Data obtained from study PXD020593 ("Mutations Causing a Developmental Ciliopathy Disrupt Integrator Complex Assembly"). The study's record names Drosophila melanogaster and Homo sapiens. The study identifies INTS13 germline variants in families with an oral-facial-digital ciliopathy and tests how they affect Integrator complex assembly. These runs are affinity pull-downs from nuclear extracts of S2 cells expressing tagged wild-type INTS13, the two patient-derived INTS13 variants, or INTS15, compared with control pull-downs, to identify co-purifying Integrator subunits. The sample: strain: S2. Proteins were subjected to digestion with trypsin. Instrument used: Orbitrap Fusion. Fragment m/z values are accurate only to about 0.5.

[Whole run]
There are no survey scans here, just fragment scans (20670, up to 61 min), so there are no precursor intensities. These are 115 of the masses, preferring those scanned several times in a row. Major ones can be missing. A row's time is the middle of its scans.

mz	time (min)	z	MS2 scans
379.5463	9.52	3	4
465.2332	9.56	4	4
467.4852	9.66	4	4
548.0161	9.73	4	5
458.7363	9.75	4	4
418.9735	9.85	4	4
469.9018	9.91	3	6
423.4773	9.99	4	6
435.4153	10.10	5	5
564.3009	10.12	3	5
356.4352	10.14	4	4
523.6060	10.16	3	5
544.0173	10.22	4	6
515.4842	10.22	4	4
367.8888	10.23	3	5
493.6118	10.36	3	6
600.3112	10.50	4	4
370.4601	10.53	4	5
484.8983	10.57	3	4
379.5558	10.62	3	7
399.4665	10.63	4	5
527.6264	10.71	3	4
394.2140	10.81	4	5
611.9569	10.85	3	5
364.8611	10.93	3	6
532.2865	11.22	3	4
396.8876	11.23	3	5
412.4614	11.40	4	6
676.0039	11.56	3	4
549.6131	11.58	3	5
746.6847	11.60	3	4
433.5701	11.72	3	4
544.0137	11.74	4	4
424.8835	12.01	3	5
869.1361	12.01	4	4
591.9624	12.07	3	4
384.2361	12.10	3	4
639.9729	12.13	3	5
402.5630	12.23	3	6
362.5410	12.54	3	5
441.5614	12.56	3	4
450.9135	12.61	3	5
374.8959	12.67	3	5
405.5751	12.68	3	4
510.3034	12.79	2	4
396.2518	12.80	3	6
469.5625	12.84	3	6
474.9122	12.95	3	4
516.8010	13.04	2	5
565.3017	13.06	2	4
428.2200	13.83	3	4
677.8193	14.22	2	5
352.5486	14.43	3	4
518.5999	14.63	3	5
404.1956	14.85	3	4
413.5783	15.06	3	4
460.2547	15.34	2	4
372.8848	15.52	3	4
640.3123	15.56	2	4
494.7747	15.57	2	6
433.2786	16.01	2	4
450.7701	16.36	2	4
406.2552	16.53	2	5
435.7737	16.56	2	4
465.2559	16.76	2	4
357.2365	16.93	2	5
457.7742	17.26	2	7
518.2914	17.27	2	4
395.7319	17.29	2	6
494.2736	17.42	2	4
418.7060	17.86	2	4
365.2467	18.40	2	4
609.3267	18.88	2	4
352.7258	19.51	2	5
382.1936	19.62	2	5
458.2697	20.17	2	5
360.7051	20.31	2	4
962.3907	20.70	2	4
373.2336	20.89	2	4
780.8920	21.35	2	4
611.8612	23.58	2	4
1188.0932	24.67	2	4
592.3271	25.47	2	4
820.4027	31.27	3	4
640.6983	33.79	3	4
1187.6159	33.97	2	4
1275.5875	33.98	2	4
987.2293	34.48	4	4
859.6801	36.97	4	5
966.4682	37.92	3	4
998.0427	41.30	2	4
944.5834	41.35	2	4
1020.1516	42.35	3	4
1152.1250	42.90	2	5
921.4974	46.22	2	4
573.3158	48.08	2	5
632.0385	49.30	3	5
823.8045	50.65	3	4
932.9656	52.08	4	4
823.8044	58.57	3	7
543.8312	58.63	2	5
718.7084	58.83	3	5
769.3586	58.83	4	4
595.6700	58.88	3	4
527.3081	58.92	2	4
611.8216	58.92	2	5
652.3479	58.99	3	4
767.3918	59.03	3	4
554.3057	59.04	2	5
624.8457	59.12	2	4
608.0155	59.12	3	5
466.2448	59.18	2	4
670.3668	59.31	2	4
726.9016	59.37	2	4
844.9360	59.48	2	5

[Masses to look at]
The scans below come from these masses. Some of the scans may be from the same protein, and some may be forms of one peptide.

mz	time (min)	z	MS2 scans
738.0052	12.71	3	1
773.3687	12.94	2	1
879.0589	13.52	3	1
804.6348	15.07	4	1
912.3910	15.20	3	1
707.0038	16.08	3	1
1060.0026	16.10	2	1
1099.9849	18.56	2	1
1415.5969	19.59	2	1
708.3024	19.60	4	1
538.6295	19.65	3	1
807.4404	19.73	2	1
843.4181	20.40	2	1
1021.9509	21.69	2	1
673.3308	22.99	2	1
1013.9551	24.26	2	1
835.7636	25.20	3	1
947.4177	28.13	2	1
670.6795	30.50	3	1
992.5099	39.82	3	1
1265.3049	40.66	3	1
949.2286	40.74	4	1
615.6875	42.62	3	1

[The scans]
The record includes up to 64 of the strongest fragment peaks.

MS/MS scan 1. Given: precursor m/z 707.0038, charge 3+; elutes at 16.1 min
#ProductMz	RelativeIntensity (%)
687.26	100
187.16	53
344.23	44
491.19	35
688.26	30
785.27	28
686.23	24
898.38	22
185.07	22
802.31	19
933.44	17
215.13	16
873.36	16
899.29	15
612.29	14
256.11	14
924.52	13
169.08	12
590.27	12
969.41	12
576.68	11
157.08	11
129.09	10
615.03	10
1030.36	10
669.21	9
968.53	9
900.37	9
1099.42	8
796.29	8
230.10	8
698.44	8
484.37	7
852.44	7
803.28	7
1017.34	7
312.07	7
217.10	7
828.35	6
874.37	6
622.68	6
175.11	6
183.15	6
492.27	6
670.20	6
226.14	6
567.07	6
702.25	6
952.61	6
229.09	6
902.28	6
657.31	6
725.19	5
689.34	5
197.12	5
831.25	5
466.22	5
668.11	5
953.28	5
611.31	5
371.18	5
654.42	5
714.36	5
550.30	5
Proposed peptides:
1. TINSPKEEMSEADPVSTQR, confident, 99%
Protein: Serrate RNA effector molecule homolog (Ars2, Q9V9K7)
Assigned peaks: 157.08 y1-H2O, 175.11 y1, 187.16 a2, 197.12 b2-H2O, 215.13 b2, 312.07 b3-NH3, 344.23 y6++, 491.19 y4, 492.27 y4 isotope, 550.30 b10-H2O++, 590.27 y5, 669.21 y6-H2O, 687.26 y6, 688.26 y6 isotope, 785.27 y7-NH3, 802.31 y7, 803.28 y7 isotope, 852.44 y15++, 873.36 y8, 874.37 y8 isotope, 1030.36 b9, 1099.42 b10-H2O

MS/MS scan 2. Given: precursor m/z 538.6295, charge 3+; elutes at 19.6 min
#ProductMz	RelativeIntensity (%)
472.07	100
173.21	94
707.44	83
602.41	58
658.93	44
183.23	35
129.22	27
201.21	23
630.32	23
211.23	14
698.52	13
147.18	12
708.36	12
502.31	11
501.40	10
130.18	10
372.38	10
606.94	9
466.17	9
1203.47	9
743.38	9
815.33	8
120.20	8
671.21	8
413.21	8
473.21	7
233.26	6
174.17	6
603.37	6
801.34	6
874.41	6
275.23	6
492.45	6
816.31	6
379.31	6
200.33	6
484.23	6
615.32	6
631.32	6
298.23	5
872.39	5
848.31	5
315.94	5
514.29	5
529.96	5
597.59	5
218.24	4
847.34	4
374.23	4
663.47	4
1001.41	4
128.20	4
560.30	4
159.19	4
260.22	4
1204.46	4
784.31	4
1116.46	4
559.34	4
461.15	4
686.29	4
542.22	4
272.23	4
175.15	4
Proposed peptides:
1. TVPLSDEEIKNLGAK, confident, 99%
Protein: Serrate RNA effector molecule homolog (Ars2, Q9V9K7)
Assigned peaks: 129.22 y1-H2O or y3-H2O++, 147.18 y1, 173.21 a2, 183.23 b2-H2O, 201.21 b2, 218.24 y2, 275.23 y3, 298.23 b3, 372.38 y7++, 472.07 y13+++, 501.40 y9++, 502.31 y5, 602.41 y11++, 630.32 y6, 631.32 y6 isotope, 658.93 y12++, 698.52 y13-H2O++ or b13++, 707.44 y13++, 743.38 y7, 872.39 y8, 1001.41 y9, 1116.46 y10, 1203.47 y11, 1204.46 y11 isotope

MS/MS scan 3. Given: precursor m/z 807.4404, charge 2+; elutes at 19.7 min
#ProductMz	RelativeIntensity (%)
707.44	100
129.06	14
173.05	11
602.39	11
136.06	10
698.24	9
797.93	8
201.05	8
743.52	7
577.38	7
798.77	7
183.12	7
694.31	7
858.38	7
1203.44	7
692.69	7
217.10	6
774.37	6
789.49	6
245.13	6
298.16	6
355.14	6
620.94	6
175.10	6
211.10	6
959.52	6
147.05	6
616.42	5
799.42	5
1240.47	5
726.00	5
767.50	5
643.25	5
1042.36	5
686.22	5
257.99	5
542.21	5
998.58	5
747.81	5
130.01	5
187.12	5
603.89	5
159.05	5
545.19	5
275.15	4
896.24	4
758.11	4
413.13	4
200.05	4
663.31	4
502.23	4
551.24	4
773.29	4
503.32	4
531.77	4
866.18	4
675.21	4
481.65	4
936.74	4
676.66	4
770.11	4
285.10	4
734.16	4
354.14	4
The same neutral mass as scan 2, in a different charge state and at about the same time. Recurring here: scan 2's b3, y1, y3, y5, y7, y11, y11++ and y13++.
Proposed peptides:
1. TVPLSDEEIKNLGAK, confident, 99%
Protein: Serrate RNA effector molecule homolog (Ars2, Q9V9K7)
Assigned peaks: 129.06 y1-H2O, 147.05 y1, 173.05 a2, 183.12 b2-H2O, 200.05 y2-H2O, 275.15 y3, 298.16 b3, 502.23 y5, 602.39 y11++, 698.24 y13-H2O++, 707.44 y13++, 743.52 y7, 1203.44 y11

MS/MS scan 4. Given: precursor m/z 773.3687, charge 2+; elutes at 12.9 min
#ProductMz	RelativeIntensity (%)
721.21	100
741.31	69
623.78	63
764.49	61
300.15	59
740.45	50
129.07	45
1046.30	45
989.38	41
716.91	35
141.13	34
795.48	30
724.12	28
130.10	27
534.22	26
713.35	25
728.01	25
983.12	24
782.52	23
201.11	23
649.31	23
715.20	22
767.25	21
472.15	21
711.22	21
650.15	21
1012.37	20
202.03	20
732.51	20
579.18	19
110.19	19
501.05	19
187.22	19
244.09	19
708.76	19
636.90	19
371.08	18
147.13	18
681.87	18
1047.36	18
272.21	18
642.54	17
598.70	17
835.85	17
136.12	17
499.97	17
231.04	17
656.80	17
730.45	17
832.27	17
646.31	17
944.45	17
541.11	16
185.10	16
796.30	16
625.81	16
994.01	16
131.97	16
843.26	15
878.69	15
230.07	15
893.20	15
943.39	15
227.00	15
Proposed peptides:
1. LWAEGPKDDSNSAR, confident, 99%
Protein: Serrate RNA effector molecule homolog (Ars2, Q9V9K7)
Assigned peaks: 272.21 a2, 300.15 b2, 371.08 b3, 472.15 a4, 534.22 y5, 623.78 y12++, 649.31 y6, 716.91 y13++, 782.52 b7, 989.38 y9, 1012.37 b9, 1046.30 y10, 1047.36 y10 isotope

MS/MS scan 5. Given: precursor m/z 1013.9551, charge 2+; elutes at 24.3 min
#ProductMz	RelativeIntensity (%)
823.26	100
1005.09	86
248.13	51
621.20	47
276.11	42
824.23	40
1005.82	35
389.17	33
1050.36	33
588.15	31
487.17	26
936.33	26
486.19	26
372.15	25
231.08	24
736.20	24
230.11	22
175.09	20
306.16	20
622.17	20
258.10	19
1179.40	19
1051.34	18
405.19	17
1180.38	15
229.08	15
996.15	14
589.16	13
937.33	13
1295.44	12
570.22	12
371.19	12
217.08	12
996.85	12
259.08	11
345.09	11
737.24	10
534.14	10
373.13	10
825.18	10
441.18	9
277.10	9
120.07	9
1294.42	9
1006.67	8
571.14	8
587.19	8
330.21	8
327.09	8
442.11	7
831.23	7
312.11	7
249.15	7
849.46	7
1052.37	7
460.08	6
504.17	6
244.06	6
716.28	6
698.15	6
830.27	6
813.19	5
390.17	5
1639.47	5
Proposed peptides:
1. QFLDTQDENISDSEVMR, confident, 99%
Protein: Serrate RNA effector molecule homolog (Ars2, Q9V9K7)
Assigned peaks: 120.07 immonium F, 175.09 y1, 248.13 a2, 258.10 b2-H2O, 276.11 b2, 306.16 y2, 371.19 b3-H2O, 372.15 b3-NH3, 389.17 b3, 390.17 b3 isotope, 405.19 y3, 486.19 b4-H2O, 487.17 b4-NH3, 504.17 b4, 534.14 y4, 587.19 b5-H2O, 588.15 b5-NH3, 589.16 b5-NH3 isotope, 621.20 y5, 622.17 y5 isotope, 716.28 b6-NH3, 736.20 y6, 737.24 y6 isotope, 823.26 y7, 824.23 y7 isotope, 830.27 b7-H2O, 831.23 b7-NH3, 936.33 y8, 937.33 y8 isotope, 1005.09 parent-H2O++, 1005.82 parent-NH3++, 1050.36 y9, 1051.34 y9 isotope, 1179.40 y10, 1180.38 y10 isotope, 1294.42 y11

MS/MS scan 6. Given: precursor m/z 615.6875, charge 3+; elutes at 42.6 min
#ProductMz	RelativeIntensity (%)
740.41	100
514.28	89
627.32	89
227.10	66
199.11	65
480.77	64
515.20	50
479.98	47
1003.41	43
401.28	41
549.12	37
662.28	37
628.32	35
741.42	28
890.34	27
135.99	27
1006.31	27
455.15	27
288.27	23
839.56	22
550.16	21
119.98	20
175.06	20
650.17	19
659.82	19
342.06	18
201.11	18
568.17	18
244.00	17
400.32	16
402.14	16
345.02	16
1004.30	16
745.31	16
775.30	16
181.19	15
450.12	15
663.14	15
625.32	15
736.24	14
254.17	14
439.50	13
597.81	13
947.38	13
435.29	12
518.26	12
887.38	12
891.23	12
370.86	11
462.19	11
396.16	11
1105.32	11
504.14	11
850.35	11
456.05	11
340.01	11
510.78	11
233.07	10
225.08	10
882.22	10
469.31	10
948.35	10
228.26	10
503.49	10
Proposed peptides:
1. LSYGGGDLDQVLLLLLR, confident, 99%
Protein: Actin-related protein 8 (Arp8, Q9VX09)
Assigned peaks: 135.99 immonium Y, 175.06 y1, 201.11 b2 or y3++, 370.86 y6++, 401.28 y3, 450.12 a5, 504.14 b10++, 514.28 y4, 627.32 y5, 628.32 y5 isotope, 650.17 b7, 740.41 y6, 745.31 b8-H2O, 839.56 y7, 1006.31 b10

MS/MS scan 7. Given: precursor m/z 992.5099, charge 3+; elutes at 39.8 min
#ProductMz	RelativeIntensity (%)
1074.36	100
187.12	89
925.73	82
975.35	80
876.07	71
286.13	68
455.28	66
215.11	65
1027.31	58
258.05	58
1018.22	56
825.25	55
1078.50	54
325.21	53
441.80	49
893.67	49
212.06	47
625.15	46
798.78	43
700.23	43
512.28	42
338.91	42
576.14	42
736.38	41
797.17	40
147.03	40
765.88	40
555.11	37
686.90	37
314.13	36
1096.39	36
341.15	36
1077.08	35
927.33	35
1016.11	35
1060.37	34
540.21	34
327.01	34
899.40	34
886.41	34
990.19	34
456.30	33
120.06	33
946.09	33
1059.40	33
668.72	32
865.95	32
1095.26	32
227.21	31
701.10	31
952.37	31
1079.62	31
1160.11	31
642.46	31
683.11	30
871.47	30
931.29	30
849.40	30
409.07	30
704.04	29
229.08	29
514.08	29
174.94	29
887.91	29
Proposed peptides: unidentified

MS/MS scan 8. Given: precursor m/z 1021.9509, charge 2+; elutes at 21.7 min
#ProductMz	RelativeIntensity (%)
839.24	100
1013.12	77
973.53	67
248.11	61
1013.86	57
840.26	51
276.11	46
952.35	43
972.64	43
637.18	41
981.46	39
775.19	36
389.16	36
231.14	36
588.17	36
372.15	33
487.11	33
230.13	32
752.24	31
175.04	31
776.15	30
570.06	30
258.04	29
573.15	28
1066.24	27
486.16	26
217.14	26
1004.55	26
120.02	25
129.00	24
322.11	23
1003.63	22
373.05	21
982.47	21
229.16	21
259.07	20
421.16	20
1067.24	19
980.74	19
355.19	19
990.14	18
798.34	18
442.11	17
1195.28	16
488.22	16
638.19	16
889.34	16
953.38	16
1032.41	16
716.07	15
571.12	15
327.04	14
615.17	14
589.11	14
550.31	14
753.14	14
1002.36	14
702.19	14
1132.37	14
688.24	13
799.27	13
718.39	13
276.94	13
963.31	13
Compared with scan 5, the neutral mass is about 15.99 Da heavier. The peaks in common include that scan's b2, b3 and y1. Shifted by that mass: scan 5's y2 to 322.11, y3 to 421.16, y4 to 550.31, y5 to 637.18, y6 to 752.24.
Proposed peptides:
1. QFLDTQDENISDSEVM(+15.99)R, confident, 99%
Protein: Serrate RNA effector molecule homolog (Ars2, Q9V9K7)
Assigned peaks: 120.02 immonium F, 175.04 y1, 248.11 a2, 258.04 b2-H2O, 276.11 b2, 322.11 y2, 372.15 b3-NH3, 389.16 b3, 421.16 y3, 486.16 b4-H2O, 487.11 b4-NH3, 550.31 y4, 588.17 b5-NH3, 589.11 b5-NH3 isotope, 637.18 y5, 638.19 y5 isotope, 752.24 y6, 753.14 y6 isotope, 839.24 y7, 840.26 y7 isotope, 952.35 y8, 953.38 y8 isotope, 1013.12 parent-H2O++, 1013.86 parent-NH3++

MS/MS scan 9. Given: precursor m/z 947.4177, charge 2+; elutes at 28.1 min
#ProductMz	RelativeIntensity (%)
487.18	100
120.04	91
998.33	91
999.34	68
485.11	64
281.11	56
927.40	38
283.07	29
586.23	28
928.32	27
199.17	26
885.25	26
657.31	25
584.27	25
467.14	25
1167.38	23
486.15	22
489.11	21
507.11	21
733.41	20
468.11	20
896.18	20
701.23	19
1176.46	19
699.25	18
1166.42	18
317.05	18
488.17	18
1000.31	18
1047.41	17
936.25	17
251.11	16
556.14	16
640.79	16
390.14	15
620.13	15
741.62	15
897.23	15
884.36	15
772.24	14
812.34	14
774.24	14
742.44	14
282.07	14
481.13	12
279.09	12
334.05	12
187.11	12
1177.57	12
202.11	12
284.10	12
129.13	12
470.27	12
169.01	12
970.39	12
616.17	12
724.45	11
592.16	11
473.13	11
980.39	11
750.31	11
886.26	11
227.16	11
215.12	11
Proposed peptides:
1. LIGYHDLDAPANSDMFD, confident, 99%
Protein: Serrate RNA effector molecule homolog (Ars2, Q9V9K7)
Assigned peaks: 120.04 immonium F, 199.17 a2, 227.16 b2, 281.11 y2, 284.10 b3, 584.27 b5, 699.25 b6, 724.45 y13++, 812.34 b7, 896.18 y8, 927.40 b8, 928.32 b8 isotope, 970.39 a9, 980.39 b9-H2O, 998.33 b9, 999.34 b9 isotope, 1166.42 b11

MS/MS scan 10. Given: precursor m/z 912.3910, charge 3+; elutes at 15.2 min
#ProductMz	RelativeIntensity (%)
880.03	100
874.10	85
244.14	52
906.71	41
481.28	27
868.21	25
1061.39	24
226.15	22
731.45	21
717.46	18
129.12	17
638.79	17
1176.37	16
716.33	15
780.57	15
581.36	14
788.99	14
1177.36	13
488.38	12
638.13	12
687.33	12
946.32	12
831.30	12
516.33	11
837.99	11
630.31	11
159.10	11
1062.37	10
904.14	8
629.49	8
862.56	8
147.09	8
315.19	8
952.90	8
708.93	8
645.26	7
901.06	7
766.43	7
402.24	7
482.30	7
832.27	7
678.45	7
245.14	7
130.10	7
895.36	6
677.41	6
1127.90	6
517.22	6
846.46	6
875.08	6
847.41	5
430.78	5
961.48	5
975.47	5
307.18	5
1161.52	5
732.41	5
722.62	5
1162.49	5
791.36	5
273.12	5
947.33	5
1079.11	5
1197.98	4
Proposed peptides:
1. KPVRPVNS(+79.97)DGENWDDDDAENSAPK, confident, 98%
Protein: Serrate RNA effector molecule homolog (Ars2, Q9V9K7)
Assigned peaks: 129.12 y1-H2O, 147.09 y1, 159.10 immonium W, 226.15 b2, 244.14 y2, 307.18 b3-H2O, 315.19 y3, 402.24 y4, 430.78 b8-H3PO4++, 481.28 b4, 482.30 b4 isotope, 488.38 b9-H3PO4++, 516.33 y5, 581.36 b11-H3PO4++, 630.31 b11++, 638.79 b12-H3PO4++, 645.26 y6, 677.41 b6, 678.45 b12-H2O++, 687.33 b12++, 716.33 y7, 731.45 b13-H3PO4++, 780.57 b13++, 788.99 b14-H3PO4++, 791.36 b7, 831.30 y8, 832.27 y8 isotope, 837.99 b14++, 846.46 b15-H3PO4++, 880.03 parent-H3PO4+++, 895.36 b15++, 904.14 b16-H3PO4++, 906.71 parent-H2O+++, 946.32 y9, 947.33 y9 isotope, 952.90 b16++, 961.48 b17-H3PO4++, 975.47 b9-H3PO4, 1061.39 y10, 1062.37 y10 isotope, 1127.90 y20++, 1161.52 b11-H3PO4, 1176.37 y11, 1177.36 y11 isotope

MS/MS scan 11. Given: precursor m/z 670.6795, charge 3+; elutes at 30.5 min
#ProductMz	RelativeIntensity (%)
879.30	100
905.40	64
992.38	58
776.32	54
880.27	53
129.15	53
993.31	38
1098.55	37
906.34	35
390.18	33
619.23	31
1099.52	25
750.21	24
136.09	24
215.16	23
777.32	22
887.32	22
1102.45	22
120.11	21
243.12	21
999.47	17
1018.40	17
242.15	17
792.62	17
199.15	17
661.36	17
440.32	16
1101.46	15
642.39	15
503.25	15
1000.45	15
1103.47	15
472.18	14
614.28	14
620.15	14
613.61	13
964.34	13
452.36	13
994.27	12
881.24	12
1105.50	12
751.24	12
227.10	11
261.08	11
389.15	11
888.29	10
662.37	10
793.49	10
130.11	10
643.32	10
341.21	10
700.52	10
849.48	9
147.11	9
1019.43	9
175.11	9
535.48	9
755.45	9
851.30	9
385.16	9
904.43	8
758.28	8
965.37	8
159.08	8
Proposed peptides:
1. RTDVFMELLEN(+0.98)GTIGSVK, probable, 90%
Protein: Serrate RNA effector molecule homolog (Ars2, Q9V9K7)
Assigned peaks: 120.11 immonium F, 129.15 a1 or y1-H2O, 147.11 y1, 390.18 y4, 440.32 b7++, 472.18 b4, 503.25 y5, 619.23 b5, 620.15 b5 isotope, 661.36 y7, 750.21 b6, 751.24 b6 isotope, 758.28 y8-H2O, 776.32 y8, 777.32 y8 isotope, 851.30 a7, 879.30 b7, 880.27 b7 isotope, 887.32 y9-H2O, 888.29 y9-H2O isotope, 905.40 y9, 906.34 y9 isotope, 992.38 b8, 993.31 b8 isotope, 1018.40 y10, 1019.43 y10 isotope, 1105.50 b9

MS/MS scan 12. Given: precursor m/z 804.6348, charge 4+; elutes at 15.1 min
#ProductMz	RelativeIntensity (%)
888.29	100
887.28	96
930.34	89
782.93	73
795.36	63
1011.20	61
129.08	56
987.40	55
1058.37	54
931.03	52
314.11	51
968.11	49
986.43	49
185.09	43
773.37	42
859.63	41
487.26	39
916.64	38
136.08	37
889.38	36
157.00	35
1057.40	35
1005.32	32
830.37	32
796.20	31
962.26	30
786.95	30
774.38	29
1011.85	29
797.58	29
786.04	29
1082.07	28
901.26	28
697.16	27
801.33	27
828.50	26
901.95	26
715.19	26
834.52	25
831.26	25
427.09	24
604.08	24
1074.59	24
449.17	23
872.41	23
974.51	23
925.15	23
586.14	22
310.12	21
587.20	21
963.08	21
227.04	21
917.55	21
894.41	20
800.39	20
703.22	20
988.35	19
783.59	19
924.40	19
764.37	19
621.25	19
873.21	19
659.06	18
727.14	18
Proposed peptides:
1. SPEISSNPIKNTDN(+0.98)GDGSKVEEDGEKPSVGK, probable, 85%
2. another sequence or form, unlikely, 15%
Protein: Serrate RNA effector molecule homolog (Ars2, Q9V9K7)
Assigned peaks: 129.08 y1-H2O, 157.00 a2, 185.09 b2, 314.11 b3, 427.09 b4, 487.26 y5, 715.19 b7, 764.37 y15-H2O++ or y22+++, 773.37 y15++, 800.39 parent-H2O++++, 801.33 y8, 834.52 y24+++, 859.63 y17++, 916.64 y9, 917.55 y9 isotope, 974.51 y19++, 1011.20 y29+++, 1082.07 y21++

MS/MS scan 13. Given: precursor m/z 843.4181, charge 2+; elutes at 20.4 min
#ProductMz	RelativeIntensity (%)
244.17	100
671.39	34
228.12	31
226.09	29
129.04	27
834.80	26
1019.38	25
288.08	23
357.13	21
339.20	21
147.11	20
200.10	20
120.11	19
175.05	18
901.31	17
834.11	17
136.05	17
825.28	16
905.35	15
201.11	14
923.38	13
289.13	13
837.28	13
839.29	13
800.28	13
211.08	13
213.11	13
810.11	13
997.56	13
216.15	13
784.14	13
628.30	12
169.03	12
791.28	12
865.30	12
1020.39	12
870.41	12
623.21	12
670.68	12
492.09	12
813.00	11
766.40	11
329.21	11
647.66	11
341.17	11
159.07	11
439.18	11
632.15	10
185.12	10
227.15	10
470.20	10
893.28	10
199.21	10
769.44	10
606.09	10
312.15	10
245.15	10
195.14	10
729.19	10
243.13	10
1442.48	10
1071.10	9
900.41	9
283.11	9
Proposed peptides:
1. EVQYFNNYLRDPK, confident, 99%
Protein: Serrate RNA effector molecule homolog (Ars2, Q9V9K7)
Assigned peaks: 120.11 immonium F, 129.04 y1-H2O, 136.05 immonium Y, 147.11 y1, 211.08 b2-H2O, 226.09 y2-H2O, 244.17 y2, 329.21 a3, 339.20 b3-H2O, 341.17 y3-H2O, 357.13 b3, 628.30 y5, 791.28 y6, 905.35 y7, 1019.38 y8, 1020.39 y8 isotope, 1442.48 b11

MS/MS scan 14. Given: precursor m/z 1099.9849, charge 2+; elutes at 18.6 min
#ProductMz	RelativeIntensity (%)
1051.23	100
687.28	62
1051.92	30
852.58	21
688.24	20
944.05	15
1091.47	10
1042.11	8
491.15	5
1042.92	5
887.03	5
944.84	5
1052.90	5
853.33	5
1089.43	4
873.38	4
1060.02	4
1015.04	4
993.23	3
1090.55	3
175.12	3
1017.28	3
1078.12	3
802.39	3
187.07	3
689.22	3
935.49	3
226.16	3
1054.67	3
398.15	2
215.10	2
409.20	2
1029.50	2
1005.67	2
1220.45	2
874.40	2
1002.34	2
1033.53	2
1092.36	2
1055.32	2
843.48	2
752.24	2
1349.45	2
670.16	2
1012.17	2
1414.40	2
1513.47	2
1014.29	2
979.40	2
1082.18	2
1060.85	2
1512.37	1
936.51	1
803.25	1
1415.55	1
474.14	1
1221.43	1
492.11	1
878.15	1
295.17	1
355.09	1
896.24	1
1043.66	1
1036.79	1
Relative to scan 1, this peptide measures about 79.97 Da heavier. Shared peaks include scan 1's b2, y1, y4, y6, y7, y8 and y15++.
Proposed peptides:
1. TINS(+79.97)PKEEMSEADPVSTQR, confident, 98%
Protein: Serrate RNA effector molecule homolog (Ars2, Q9V9K7)
Assigned peaks: 175.12 y1, 187.07 a2, 215.10 b2, 398.15 b4-H3PO4, 491.15 y4, 492.11 y4 isotope, 687.28 y6, 688.24 y6 isotope, 752.24 b7-H3PO4, 802.39 y7, 803.25 y7 isotope, 852.58 y15++, 873.38 y8, 874.40 y8 isotope, 887.03 y16-H3PO4++, 944.05 y17-H3PO4++, 979.40 b8, 1051.23 parent-H3PO4++, 1089.43 y10, 1090.55 y10 isotope, 1220.45 y11, 1221.43 y11 isotope

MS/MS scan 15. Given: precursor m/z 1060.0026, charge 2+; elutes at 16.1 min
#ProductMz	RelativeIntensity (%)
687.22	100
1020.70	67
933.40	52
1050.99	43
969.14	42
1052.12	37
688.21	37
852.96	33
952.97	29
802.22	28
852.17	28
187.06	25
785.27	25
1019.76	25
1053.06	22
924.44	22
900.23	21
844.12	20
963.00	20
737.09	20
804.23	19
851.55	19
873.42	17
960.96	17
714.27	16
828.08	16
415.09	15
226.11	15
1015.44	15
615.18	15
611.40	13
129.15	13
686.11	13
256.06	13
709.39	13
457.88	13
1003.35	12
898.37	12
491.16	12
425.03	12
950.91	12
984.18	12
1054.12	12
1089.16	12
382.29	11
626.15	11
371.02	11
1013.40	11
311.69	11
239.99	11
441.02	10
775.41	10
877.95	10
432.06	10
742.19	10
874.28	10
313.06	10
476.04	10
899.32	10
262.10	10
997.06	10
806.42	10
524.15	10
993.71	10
The same neutral mass as scan 1, in a different charge state and at about the same time. The peaks in common include that scan's y4, y6, y7 and y8.
Proposed peptides:
1. TINSPKEEMSEADPVSTQR, confident, 98%
Protein: Serrate RNA effector molecule homolog (Ars2, Q9V9K7)
Assigned peaks: 187.06 a2, 491.16 y4, 687.22 y6, 688.21 y6 isotope, 785.27 y7-NH3, 802.22 y7, 873.42 y8, 874.28 y8 isotope, 952.97 y17++, 1013.40 b9-NH3, 1050.99 parent-H2O++

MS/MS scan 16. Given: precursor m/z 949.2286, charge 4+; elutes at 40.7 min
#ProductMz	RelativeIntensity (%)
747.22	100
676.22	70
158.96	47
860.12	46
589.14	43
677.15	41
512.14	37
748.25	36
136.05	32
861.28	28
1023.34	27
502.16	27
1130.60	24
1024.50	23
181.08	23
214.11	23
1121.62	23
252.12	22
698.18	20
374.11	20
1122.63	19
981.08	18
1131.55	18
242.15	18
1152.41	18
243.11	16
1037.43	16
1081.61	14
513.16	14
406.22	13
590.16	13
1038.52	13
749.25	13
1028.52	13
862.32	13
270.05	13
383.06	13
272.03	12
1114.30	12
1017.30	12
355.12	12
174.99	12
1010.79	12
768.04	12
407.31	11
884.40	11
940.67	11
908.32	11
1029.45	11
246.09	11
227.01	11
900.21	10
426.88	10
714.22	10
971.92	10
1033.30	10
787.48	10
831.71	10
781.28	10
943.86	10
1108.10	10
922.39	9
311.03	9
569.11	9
Proposed peptides:
1. QISIQQTAFDVEKLDDELWPTALEYLASSQGAAR, confident, 99%
Protein: IP09724p (Dmel\CG15877, Q9W019)
Assigned peaks: 136.05 immonium Y, 158.96 immonium W, 174.99 y1, 214.11 a2, 242.15 b2, 246.09 y2, 311.03 b3-H2O, 374.11 y4, 502.16 y5, 512.14 y10++, 589.14 y6, 590.16 y6 isotope, 676.22 y7, 698.18 b6, 747.22 y8, 748.25 y8 isotope, 781.28 b7-H2O, 860.12 y9, 861.28 y9 isotope, 971.92 b17-H2O++, 981.08 b17++, 1017.30 b9, 1023.34 y10, 1028.52 b18-H2O++, 1037.43 b18++, 1130.60 b19++, 1152.41 y11

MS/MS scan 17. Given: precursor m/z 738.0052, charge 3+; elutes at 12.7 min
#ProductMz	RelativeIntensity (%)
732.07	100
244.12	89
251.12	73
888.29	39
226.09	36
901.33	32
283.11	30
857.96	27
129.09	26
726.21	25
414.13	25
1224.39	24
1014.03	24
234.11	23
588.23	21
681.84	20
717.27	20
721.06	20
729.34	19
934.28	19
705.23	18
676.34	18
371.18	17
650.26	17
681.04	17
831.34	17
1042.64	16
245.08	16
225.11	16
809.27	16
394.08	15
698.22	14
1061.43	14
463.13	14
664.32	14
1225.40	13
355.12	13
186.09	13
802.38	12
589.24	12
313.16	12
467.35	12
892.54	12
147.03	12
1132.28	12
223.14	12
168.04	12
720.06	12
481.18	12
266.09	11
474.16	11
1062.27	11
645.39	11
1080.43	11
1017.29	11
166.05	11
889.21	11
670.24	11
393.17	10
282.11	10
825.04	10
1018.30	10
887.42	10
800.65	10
Proposed peptides:
1. QGPQSPKLDEDEGNENTEPK, confident, 99%
Protein: Serrate RNA effector molecule homolog (Ars2, Q9V9K7)
Assigned peaks: 129.09 y1-H2O, 147.03 y1, 168.04 b2-H2O, 186.09 b2, 226.09 y2-H2O, 244.12 y2, 266.09 b3-NH3, 283.11 b3, 355.12 y3-H2O, 393.17 b4-H2O, 394.08 b4-NH3, 474.16 y4, 481.18 b5-NH3, 588.23 y5, 717.27 y6, 732.07 parent-H2O+++, 809.27 y14++, 831.34 y7, 857.96 y15++, 888.29 y8, 889.21 y8 isotope, 892.54 y16-H2O++, 901.33 y16++, 1014.03 y18++, 1017.29 y9, 1042.64 y19++, 1080.43 b10, 1132.28 y10

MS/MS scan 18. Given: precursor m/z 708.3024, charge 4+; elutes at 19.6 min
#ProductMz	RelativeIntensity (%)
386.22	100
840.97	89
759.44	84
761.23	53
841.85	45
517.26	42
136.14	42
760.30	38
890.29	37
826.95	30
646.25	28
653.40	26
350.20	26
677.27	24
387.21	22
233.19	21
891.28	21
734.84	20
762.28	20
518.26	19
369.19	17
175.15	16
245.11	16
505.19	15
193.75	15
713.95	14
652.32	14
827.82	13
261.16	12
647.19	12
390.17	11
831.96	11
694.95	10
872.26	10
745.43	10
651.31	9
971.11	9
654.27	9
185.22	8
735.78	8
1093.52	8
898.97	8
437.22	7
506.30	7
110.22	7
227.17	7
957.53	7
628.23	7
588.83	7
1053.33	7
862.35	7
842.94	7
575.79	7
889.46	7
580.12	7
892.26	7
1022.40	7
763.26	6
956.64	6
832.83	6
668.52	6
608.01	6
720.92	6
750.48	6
Proposed peptides:
1. IVHSVDYYNHC(+57.02)EYPYEDEMPNR, confident, 99%
Protein: Serrate RNA effector molecule homolog (Ars2, Q9V9K7)
Assigned peaks: 136.14 immonium Y, 175.15 y1, 185.22 a2, 193.75 y3++, 350.20 b3, 369.19 y3-NH3, 386.22 y3, 387.21 y3 isotope, 437.22 b4, 517.26 y4, 575.79 y9++, 628.23 y5-H2O, 646.25 y5, 647.19 y5 isotope, 651.31 b6, 694.95 b11++, 750.48 b12-H2O++, 759.44 b12++, 761.23 y6, 762.28 y6 isotope, 831.96 b13-H2O++, 840.97 b13++, 872.26 y7-H2O, 889.46 b14++, 890.29 y7, 891.28 y7 isotope, 971.11 b15++, 1053.33 y8

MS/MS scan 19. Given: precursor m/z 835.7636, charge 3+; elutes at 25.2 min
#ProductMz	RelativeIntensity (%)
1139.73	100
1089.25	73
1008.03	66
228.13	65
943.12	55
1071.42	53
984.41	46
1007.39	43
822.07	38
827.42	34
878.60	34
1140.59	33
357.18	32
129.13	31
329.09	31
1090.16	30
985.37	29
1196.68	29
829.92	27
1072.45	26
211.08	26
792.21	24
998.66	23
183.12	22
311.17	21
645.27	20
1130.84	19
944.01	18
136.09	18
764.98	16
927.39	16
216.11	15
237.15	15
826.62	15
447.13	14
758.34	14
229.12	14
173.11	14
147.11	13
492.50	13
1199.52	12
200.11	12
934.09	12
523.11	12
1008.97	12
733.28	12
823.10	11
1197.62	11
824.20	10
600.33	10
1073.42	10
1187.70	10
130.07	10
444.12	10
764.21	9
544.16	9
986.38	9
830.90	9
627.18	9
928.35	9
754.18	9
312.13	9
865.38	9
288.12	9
Proposed peptides:
1. INTYEEIDNTLKSPEISSNPIK, confident, 99%
Protein: Serrate RNA effector molecule homolog (Ars2, Q9V9K7)
Assigned peaks: 129.13 y1-H2O, 136.09 immonium Y, 147.11 y1, 200.11 a2, 211.08 b2-NH3, 228.13 b2, 311.17 b3-H2O or b5++, 329.09 b3, 357.18 y3, 444.12 y8++, 600.33 y11++, 627.18 y6-H2O, 645.27 y6, 733.28 b6-NH3, 758.34 y7, 764.21 y14++, 822.07 y15++, 829.92 parent-H2O+++, 865.38 b15-H2O++, 878.60 y16++, 934.09 y17-H2O++, 943.12 y17++, 984.41 y9, 985.37 y9 isotope, 1007.39 y18++, 1071.42 y10, 1072.45 y10 isotope, 1089.25 y19++, 1139.73 y20++, 1187.70 y21-H2O++, 1196.68 y21++, 1199.52 y11

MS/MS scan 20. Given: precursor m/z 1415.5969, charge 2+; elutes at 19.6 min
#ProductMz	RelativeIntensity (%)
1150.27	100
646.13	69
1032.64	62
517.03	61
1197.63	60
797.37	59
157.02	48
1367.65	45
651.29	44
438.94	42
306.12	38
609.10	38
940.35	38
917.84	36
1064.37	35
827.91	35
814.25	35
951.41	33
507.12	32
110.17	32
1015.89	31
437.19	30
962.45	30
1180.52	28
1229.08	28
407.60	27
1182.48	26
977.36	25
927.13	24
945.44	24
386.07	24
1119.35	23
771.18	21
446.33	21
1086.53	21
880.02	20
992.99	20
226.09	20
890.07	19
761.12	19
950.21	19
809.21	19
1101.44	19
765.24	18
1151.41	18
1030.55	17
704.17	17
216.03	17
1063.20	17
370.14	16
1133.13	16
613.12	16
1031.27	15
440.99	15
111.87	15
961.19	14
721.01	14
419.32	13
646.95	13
The same neutral mass as scan 18, at another charge and at about the same time. Shared peaks include scan 18's b4, b6, y3, y4, y5, y6 and y7.
Proposed peptides:
1. IVHSVDYYNHC(+57.02)EYPYEDEMPNR, probable, 90%
Protein: Serrate RNA effector molecule homolog (Ars2, Q9V9K7)
Assigned peaks: 110.17 immonium H, 157.02 y1-H2O, 386.07 y3, 437.19 b4, 517.03 y4, 646.13 y5, 646.95 y5 isotope, 651.29 b6, 761.12 y6, 814.25 b7, 890.07 y7, 927.13 y14++, 977.36 b8, 1150.27 y9, 1151.41 y9 isotope, 1197.63 y18++

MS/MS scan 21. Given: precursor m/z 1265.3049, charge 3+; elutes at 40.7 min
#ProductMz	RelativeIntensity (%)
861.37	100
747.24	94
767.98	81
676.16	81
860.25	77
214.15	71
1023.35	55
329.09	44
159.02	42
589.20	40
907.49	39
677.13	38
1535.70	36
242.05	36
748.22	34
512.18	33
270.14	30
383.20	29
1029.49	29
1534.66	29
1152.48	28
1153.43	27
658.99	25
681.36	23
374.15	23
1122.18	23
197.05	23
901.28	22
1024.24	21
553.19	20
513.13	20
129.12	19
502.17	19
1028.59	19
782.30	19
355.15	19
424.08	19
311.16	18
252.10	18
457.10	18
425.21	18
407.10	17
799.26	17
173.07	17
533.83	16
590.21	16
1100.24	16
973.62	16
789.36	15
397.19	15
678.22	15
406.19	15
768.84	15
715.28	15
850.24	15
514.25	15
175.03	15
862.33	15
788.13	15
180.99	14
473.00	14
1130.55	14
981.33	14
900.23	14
Same neutral mass as scan 16, in a different charge state and at about the same time. Recurring here: scan 16's y5, y6, y7, y8, y9, y10, y10++ and y11.
Proposed peptides:
1. QISIQQTAFDVEKLDDELWPTALEYLASSQGAAR, confident, 99%
Protein: IP09724p (Dmel\CG15877, Q9W019)
Assigned peaks: 159.02 immonium W, 175.03 y1, 214.15 a2, 242.05 b2, 311.16 b3-H2O, 329.09 b3, 374.15 y4, 424.08 b4-H2O, 502.17 y5, 512.18 y10++, 553.19 b5-NH3, 589.20 y6, 590.21 y6 isotope, 676.16 y7, 677.13 y7 isotope, 747.24 y8, 748.22 y8 isotope, 767.98 y15++, 782.30 b7-NH3, 799.26 b7, 860.25 y9, 861.37 y16++, 981.33 b17++, 1023.35 y10, 1024.24 y10 isotope, 1028.59 b18-H2O++, 1130.55 b19++, 1152.48 y11, 1534.66 y15

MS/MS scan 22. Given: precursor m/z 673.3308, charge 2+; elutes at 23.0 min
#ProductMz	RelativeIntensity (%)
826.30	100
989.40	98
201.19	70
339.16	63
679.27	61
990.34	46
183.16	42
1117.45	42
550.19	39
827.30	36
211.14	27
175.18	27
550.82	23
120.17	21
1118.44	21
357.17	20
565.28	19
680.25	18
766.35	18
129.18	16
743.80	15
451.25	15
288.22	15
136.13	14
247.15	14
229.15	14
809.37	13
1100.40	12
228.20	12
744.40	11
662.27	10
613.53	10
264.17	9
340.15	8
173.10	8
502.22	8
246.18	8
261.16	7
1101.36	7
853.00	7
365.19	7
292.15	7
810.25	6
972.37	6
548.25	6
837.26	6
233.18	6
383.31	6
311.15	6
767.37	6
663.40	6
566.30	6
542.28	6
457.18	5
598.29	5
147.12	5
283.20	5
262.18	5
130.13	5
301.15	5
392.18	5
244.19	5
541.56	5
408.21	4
Against scan 13, this peptide measures about 340.17 Da lighter. The peaks in common include that scan's b3. Shifted by that mass: scan 13's y5 to 288.22 (y2 here), y6 to 451.25 (y3 here), y7 to 565.28 (y4 here), y8 to 679.27 (y5 here).
Proposed peptides:
1. EVQYFNNYLR, confident, 99%
Protein: Serrate RNA effector molecule homolog (Ars2, Q9V9K7)
Assigned peaks: 120.17 immonium F, 136.13 immonium Y, 175.18 y1, 201.19 a2, 211.14 b2-H2O, 229.15 b2, 288.22 y2, 339.16 b3-H2O, 357.17 b3, 451.25 y3, 502.22 b4-H2O, 548.25 y4-NH3, 565.28 y4, 566.30 y4 isotope, 662.27 y5-NH3, 663.40 y5-NH3 isotope, 679.27 y5, 680.25 y5 isotope, 809.37 y6-NH3, 810.25 y6-NH3 isotope, 826.30 y6, 827.30 y6 isotope, 972.37 y7-NH3, 989.40 y7, 990.34 y7 isotope, 1100.40 y8-NH3, 1101.36 y8-NH3 isotope, 1117.45 y8, 1118.44 y8 isotope

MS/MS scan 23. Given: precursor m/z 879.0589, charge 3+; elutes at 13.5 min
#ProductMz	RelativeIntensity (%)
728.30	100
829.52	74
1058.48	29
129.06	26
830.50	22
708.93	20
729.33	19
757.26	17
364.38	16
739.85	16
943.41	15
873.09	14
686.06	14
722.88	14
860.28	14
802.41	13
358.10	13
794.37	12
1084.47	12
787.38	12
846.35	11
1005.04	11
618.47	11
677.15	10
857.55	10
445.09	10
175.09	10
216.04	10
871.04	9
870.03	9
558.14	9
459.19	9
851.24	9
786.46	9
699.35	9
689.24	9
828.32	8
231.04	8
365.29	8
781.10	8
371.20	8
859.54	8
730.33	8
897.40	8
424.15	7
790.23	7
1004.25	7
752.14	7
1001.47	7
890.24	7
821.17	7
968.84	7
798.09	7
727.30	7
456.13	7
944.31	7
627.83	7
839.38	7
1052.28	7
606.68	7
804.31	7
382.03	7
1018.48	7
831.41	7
Proposed peptides:
1. SKTQENNSDEDDDVDSQPTAAQLK, probable, 90%
Protein: IP09724p (Dmel\CG15877, Q9W019)
Assigned peaks: 129.06 y1-H2O, 216.04 b2, 371.20 y3-NH3, 445.09 b4 or b8++, 459.19 y4, 627.83 y12-H2O++, 728.30 y7, 729.33 y7 isotope, 739.85 b13++, 802.41 b7, 839.38 y8-NH3, 873.09 parent-H2O+++, 890.24 b16++, 943.41 y9, 944.31 y9 isotope, 1004.25 b9, 1058.48 y10

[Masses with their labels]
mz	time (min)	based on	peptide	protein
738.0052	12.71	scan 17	QGPQSPKLDEDEGNENTEPK	Ars2
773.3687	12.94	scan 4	LWAEGPKDDSNSAR	Ars2
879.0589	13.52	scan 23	SKTQENNSDEDDDVDSQPTAAQLK	IP09724p (Q9W019)
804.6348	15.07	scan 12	SPEISSNPIKNTDN(+0.98)GDGSKVEEDGEKPSVGK	Ars2
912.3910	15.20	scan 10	KPVRPVNS(+79.97)DGENWDDDDAENSAPK	Ars2
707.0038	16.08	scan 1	TINSPKEEMSEADPVSTQR	Ars2
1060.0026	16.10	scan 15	TINSPKEEMSEADPVSTQR	Ars2
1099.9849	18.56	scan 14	TINS(+79.97)PKEEMSEADPVSTQR	Ars2
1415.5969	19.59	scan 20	IVHSVDYYNHC(+57.02)EYPYEDEMPNR	Ars2
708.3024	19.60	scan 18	IVHSVDYYNHC(+57.02)EYPYEDEMPNR	Ars2
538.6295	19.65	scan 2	TVPLSDEEIKNLGAK	Ars2
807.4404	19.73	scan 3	TVPLSDEEIKNLGAK	Ars2
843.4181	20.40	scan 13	EVQYFNNYLRDPK	Ars2
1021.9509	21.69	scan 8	QFLDTQDENISDSEVM(+15.99)R	Ars2
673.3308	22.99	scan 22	EVQYFNNYLR	Ars2
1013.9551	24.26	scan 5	QFLDTQDENISDSEVMR	Ars2
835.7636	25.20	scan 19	INTYEEIDNTLKSPEISSNPIK	Ars2
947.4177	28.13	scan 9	LIGYHDLDAPANSDMFD	Ars2
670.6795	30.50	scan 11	RTDVFMELLEN(+0.98)GTIGSVK	Ars2
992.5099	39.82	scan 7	unassigned	-
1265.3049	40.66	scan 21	QISIQQTAFDVEKLDDELWPTALEYLASSQGAAR	IP09724p (Q9W019)
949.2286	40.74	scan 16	QISIQQTAFDVEKLDDELWPTALEYLASSQGAAR	IP09724p (Q9W019)
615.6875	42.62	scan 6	LSYGGGDLDQVLLLLLR	Arp8

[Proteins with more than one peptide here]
- Scans 1, 2, 3, 4, 5, 8, 9, 10, 11, 12, 13, 14, 15, 17, 18, 19, 20 and 22: 13 peptides of Serrate RNA effector molecule homolog (Ars2, Q9V9K7). These scans cover residues 160-176, 226-243, 300-342, 422-441, 447-489, 631-644, 718-739, 776-790, 845-857 and 927-943 of its 943 residues.
- Scans 16, 21 and 23: 2 peptides of IP09724p (Dmel\CG15877, Q9W019). These scans cover residues 112-135 and 197-230 of its 277 residues.